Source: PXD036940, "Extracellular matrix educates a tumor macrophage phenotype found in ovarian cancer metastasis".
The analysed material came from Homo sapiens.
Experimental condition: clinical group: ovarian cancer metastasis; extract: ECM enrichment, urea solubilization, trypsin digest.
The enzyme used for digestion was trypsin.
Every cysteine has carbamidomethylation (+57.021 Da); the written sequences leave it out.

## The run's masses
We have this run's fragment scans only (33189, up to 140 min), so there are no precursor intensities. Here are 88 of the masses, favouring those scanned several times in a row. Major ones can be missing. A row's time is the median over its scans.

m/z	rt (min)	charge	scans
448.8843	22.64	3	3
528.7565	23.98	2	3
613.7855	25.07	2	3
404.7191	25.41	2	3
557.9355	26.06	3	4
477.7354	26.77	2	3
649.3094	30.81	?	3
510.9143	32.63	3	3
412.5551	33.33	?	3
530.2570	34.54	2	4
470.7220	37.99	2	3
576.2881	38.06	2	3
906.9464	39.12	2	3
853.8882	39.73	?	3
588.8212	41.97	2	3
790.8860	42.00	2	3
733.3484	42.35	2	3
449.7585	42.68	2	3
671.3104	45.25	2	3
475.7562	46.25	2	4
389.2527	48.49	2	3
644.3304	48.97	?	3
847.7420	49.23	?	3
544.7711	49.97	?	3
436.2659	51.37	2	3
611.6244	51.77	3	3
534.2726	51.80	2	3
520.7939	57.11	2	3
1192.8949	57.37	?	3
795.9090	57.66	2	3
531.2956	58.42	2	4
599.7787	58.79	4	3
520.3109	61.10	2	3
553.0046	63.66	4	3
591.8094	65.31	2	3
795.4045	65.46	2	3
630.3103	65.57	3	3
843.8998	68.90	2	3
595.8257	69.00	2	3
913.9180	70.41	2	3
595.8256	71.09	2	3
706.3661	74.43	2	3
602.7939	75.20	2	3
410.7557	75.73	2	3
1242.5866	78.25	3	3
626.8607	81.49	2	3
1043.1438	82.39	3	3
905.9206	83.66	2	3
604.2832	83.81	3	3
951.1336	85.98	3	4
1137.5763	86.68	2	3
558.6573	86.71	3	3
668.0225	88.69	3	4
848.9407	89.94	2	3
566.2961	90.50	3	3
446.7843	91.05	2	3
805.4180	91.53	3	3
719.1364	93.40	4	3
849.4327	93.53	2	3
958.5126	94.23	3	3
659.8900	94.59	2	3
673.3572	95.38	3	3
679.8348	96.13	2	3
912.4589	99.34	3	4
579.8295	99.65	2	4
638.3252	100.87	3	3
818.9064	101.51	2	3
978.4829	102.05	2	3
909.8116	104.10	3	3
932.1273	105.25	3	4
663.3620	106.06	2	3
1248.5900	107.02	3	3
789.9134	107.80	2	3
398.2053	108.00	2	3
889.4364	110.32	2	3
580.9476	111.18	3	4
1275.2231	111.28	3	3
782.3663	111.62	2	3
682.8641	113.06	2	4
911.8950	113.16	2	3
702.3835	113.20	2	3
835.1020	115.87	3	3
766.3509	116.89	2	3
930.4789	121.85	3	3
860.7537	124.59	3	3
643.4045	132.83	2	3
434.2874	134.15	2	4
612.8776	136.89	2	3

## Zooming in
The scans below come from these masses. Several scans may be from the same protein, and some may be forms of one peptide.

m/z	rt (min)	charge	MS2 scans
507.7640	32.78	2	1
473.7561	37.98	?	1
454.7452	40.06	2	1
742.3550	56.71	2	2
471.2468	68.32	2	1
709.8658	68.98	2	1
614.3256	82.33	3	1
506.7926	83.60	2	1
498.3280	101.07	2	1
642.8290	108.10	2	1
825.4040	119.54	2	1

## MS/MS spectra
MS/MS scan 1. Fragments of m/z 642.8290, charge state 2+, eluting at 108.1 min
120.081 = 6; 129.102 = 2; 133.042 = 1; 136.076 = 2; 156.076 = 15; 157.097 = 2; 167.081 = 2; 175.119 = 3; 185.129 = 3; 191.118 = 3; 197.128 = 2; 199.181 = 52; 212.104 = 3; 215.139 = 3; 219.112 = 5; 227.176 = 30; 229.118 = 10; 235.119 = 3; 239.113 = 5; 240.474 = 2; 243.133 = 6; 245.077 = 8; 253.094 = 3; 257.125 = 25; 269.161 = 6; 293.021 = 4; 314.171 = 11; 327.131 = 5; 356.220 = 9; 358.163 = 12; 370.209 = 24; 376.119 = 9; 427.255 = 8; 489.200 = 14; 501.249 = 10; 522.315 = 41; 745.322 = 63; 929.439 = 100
Potential peptides:
* LLEALDEMLTH: firm
From: EH domain-containing protein 2 (EHD2, Q9NZN4)
Peak annotations:
929.439  y(8)
745.322  y(6)
199.181  a(2)
227.176  b(2)
257.125  y(2)
370.209  y(3)
156.076  y(1)
489.200  int LDEM
358.163  int LDE
314.171  int LEA
229.118  int LD
501.249  y(4)
376.119  int DEM
356.220  b(3)
427.255  b(4)
245.077  int DE
243.133  int LE
239.113  y(2)-H2O
215.139  int LT
185.129  int AL
197.128  int LT-H2O

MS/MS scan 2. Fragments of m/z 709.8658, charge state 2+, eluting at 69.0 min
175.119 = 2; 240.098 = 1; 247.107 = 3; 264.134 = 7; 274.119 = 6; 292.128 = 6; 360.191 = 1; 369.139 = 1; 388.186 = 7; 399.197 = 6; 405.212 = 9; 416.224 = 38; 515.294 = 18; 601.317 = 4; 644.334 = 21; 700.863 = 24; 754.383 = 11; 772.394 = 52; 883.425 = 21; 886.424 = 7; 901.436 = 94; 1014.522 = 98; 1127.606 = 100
Potential peptides:
* QYLLEQEVPGSR: firm
From: EH domain-containing protein 2 (EHD2, Q9NZN4)
Peak annotations:
1127.606  y(10)
1014.522  y(9)
901.436  y(8)
772.394  y(7)
416.224  y(4)
700.863  precursor-H2O++
644.334  y(6)
883.425  y(8)-H2O
515.294  y(5)
754.383  y(7)-H2O
405.212  b(3)
886.424  b(7)-H2O
264.134  a(2)
388.186  b(3)-NH3
399.197  y(4)-NH3
292.128  b(2)
274.119  b(2)-H2O
175.119  y(1)

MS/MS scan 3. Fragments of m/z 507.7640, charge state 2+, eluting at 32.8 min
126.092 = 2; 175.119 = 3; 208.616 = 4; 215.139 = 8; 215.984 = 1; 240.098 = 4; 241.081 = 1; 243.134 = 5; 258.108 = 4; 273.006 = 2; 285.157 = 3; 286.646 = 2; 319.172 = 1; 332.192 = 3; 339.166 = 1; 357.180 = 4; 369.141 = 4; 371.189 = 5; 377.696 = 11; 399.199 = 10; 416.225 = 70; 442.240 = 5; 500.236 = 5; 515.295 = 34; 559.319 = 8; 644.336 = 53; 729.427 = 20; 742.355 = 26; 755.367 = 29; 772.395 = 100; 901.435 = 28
Relative to scan 2, the neutral mass is about 404.20 Da lighter. The peaks in common include that scan's y(1), y(4), y(5), y(6), y(7) and y(8).
Potential peptides:
* LEQEVPGSR: firm
From: EH domain-containing protein 2 (EHD2, Q9NZN4)
Peak annotations:
772.395  y(7)
416.225  y(4)
644.336  y(6)
515.295  y(5)
755.367  y(7)-NH3
901.435  y(8)
377.696  y(7)-H2O++
399.199  y(4)-NH3
215.139  a(2)
243.134  b(2)
371.189  b(3)
500.236  b(4)
240.098  int EQ-H2O
258.108  int EQ
208.616  y(4)++
357.180  int QEV
175.119  y(1)
319.172  y(3)
339.166  int QEV-H2O

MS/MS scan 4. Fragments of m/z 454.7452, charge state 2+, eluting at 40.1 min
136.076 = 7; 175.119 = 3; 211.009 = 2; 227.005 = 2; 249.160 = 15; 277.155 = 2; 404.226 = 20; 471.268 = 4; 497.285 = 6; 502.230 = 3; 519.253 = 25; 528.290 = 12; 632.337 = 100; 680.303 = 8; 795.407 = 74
Potential peptides:
* IYIDQTR: firm
From: Amine oxidase [flavin-containing] B (MAOB, P27338)
Peak annotations:
632.337  y(5)
795.407  y(6)
519.253  y(4)
404.226  y(3)
249.160  a(2)
136.076  Imm-Y
502.230  y(4)-NH3
175.119  y(1)
277.155  b(2)

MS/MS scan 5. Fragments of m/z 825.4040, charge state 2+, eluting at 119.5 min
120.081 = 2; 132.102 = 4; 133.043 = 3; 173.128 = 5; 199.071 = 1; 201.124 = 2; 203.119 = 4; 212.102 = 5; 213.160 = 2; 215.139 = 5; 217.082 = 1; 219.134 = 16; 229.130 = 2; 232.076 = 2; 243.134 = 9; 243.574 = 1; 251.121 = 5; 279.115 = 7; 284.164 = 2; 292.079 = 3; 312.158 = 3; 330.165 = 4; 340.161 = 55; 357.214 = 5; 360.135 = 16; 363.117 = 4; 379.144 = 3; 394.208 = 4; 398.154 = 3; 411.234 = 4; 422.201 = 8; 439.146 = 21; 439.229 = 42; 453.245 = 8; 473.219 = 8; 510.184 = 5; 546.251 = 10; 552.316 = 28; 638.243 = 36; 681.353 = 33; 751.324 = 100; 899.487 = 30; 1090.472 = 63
Potential peptides:
* FMCAQLPNQVLESI: firm
From: EH domain-containing protein 2 (EHD2, Q9NZN4)
Peak annotations:
751.324  b(6)
1090.472  b(9)
340.161  int PNQ
439.229  int PNQV
638.243  b(5)
681.353  int PNQVLE
899.487  y(8)
552.316  int PNQVL
439.146  b(3)
360.135  int CAQ
219.134  y(2)
243.134  int LE
473.219  int CAQL
453.245  int QLPN
279.115  b(2)
251.121  a(2)
212.102  int PN
510.184  b(4)
215.139  int LE-CO
363.117  int MCA
132.102  y(1)
330.165  y(3)-H2O
292.079  int MC
133.043  Imm-C(cam)
232.076  int CA
201.124  y(2)-H2O
120.081  Imm-F
213.160  int VL
199.071  int ES-H2O
217.082  int ES

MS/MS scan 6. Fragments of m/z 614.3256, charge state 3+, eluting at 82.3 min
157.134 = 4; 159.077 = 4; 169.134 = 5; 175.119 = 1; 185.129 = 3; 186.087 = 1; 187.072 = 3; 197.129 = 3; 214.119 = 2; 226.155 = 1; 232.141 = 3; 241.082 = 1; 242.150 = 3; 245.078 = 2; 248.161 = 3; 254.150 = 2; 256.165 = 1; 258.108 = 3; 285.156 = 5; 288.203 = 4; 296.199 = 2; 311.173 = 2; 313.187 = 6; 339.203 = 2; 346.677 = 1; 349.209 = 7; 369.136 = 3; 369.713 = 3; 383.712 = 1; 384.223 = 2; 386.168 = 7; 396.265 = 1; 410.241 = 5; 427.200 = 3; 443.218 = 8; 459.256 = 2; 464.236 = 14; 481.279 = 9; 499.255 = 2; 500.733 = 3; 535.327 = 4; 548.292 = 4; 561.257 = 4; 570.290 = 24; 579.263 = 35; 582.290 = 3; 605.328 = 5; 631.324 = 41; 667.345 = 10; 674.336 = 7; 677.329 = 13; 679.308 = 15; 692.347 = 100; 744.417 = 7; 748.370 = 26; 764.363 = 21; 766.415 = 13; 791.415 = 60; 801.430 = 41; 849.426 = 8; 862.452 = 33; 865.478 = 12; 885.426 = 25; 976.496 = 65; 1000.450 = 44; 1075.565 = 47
Potential peptides:
* ALQEQPVVNAVIDDTTK: firm
From: Dihydrolipoyllysine-residue succinyltransferase component of 2-oxoglutarate dehydrogenase complex, mitochondrial (DLST, P36957)
Peak annotations:
692.347  y(6)
976.496  y(9)
791.415  y(7)
1075.565  y(10)
579.263  y(5)
862.452  y(8)
570.290  b(5)
464.236  y(4)
766.415  b(7)
865.478  b(8)
667.345  b(6)
481.279  int PVVNA
443.218  int VIDD
386.168  int QEQ
674.336  y(6)-H2O
349.209  y(3)
313.187  b(3)
285.156  int VNA
410.241  int PVVN
169.134  int PV-CO
157.134  a(2)
561.257  y(5)-H2O
248.161  y(2)
258.108  int QE
242.150  int LQ
197.129  int PV
185.129  b(2)
384.223  int VVNA
214.119  int VN
499.255  int LQEQ
296.199  int PVV
346.677  y(6)++
186.087  int NA

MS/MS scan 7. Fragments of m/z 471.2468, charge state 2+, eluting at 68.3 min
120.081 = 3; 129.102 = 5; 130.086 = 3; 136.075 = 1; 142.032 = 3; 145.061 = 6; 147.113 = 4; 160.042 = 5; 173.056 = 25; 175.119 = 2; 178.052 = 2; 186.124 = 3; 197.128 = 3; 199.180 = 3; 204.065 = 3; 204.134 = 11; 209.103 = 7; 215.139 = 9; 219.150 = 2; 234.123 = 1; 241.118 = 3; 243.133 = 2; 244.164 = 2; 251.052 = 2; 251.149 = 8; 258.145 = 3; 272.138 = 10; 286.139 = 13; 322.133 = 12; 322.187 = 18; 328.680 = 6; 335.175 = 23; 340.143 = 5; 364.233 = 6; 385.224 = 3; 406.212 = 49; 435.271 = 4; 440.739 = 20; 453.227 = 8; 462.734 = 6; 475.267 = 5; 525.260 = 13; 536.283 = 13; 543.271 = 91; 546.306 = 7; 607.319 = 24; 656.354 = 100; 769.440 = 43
Potential peptides:
* [Carbamyl]-EILHAMGK: good
From: Amine oxidase [flavin-containing] B (MAOB, P27338)
Peak annotations:
656.354  y(6)
543.271  y(5)
406.212  y(4)
769.440  y(7)
173.056  b(1)
607.319  b(5)
335.175  y(3)
322.187  int LHA
536.283  b(4)
286.139  b(2)
204.134  y(2)
272.138  y(5)++
251.149  int LH
453.227  int LHAM
209.103  int HA
328.680  y(6)++
145.061  a(1)
364.233  int ILH
462.734  precursor-NH3++
129.102  y(1)-H2O
340.143  int HAM
147.113  y(1)
435.271  int ILHA
258.145  a(2)
130.086  y(1)-NH3
186.124  y(2)-H2O
385.224  y(7)++

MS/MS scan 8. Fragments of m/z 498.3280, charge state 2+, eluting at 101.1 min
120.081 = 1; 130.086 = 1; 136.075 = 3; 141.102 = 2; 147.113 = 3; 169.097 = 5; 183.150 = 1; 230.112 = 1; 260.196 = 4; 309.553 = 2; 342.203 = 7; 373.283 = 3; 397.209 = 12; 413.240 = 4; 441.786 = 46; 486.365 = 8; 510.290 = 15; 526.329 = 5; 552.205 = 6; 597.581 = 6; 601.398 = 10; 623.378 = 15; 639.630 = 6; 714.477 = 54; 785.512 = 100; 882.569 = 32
Potential peptides:
* IPALDLLIK: firm
From: DNA-dependent protein kinase catalytic subunit (PRKDC, P78527)
Peak annotations:
785.512  y(7)
714.477  y(6)
441.786  y(8)++
882.569  y(8)
510.290  b(5)
623.378  b(6)
397.209  int PALD
601.398  y(5)
486.365  y(4)
342.203  int LDL
169.097  int PA
413.240  int ALDL
260.196  y(2)
147.113  y(1)
373.283  y(3)
141.102  int PA-CO
130.086  y(1)-NH3
183.150  a(2)

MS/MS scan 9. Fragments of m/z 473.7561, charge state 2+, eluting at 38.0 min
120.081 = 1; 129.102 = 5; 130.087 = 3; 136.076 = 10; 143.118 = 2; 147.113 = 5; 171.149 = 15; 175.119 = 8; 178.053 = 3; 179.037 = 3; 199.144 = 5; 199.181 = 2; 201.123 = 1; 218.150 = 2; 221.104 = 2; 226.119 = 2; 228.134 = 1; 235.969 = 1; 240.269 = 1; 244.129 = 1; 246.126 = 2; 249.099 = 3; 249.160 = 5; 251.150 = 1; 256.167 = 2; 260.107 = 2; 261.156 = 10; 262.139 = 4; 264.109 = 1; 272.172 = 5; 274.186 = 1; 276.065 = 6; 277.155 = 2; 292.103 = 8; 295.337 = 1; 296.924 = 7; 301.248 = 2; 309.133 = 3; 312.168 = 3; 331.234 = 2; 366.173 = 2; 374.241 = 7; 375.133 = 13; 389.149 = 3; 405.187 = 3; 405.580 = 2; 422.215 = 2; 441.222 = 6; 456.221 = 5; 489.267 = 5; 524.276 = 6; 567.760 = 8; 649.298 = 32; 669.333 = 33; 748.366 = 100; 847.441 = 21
Potential peptides:
* VVVCDINK: firm
From: 2-methoxy-6-polyprenyl-1,4-benzoquinol methylase, mitochondrial (COQ5, Q5HYK3)
Peak annotations:
748.366  y(6)
649.298  y(5)
847.441  y(7)
171.149  a(2)
375.133  int VCD
261.156  y(2)
374.241  y(3)
276.065  int CD
489.267  y(4)
199.144  b(2)
147.113  y(1)
129.102  y(1)-H2O
130.087  y(1)-NH3
389.149  int CDI
366.173  y(6)-NH3++
260.107  int VC
244.129  y(2)-NH3
228.134  int IN

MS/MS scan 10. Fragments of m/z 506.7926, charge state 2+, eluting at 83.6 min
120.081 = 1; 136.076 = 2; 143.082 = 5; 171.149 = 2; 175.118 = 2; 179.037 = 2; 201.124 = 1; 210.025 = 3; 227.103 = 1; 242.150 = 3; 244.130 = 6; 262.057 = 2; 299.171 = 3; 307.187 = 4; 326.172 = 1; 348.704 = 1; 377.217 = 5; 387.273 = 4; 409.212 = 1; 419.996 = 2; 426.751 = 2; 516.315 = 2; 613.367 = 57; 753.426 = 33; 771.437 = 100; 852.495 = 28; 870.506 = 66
Potential peptides:
* [Carbamyl]-VVGTPEVLR: good
From: EH domain-containing protein 2 (EHD2, Q9NZN4)
Peak annotations:
771.437  y(7)
870.506  y(8)
613.367  y(5)
753.426  y(7)-H2O
852.495  y(8)-H2O
143.082  b(1)
377.217  y(7)-H2O++
307.187  y(5)++
387.273  y(3)
242.150  b(2)
299.171  b(3)
516.315  y(4)
426.751  y(8)-H2O++
175.118  y(1)
227.103  int PE
326.172  int PEV
348.704  y(6)-H2O++

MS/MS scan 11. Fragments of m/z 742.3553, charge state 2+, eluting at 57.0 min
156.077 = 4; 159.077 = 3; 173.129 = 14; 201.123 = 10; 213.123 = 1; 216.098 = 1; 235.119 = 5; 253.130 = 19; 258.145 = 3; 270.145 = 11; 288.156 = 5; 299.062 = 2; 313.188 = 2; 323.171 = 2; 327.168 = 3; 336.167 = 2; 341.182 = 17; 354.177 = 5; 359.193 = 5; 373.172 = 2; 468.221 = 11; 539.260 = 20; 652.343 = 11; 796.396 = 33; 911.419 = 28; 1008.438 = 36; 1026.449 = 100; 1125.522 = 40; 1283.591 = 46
Potential peptides: none found

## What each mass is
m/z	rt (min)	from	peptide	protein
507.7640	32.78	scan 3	LEQEVPGSR	EHD2
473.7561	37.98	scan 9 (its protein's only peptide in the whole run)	VVVCDINK	COQ5 (rests on one peptide)
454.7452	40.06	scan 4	IYIDQTR	MAOB
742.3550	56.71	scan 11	no label	-
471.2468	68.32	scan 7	[Carbamyl]-EILHAMGK	MAOB
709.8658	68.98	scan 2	QYLLEQEVPGSR	EHD2
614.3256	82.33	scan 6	ALQEQPVVNAVIDDTTK	DLST
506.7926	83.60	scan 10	[Carbamyl]-VVGTPEVLR	EHD2
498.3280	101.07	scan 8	IPALDLLIK	PRKDC
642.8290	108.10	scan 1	LLEALDEMLTH	EHD2
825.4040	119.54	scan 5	FMCAQLPNQVLESI	EHD2

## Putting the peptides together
- Scans 1, 2, 3, 5 and 10: 5 peptides of EH domain-containing protein 2 (EHD2, Q9NZN4). These scans cover residues 76-87, 136-149, 243-251 and 378-388 of its 543 residues.
- Scans 4 and 7: 2 peptides of Amine oxidase [flavin-containing] B (MAOB, P27338). These scans cover residues 236-242 and 449-456 of its 520 residues.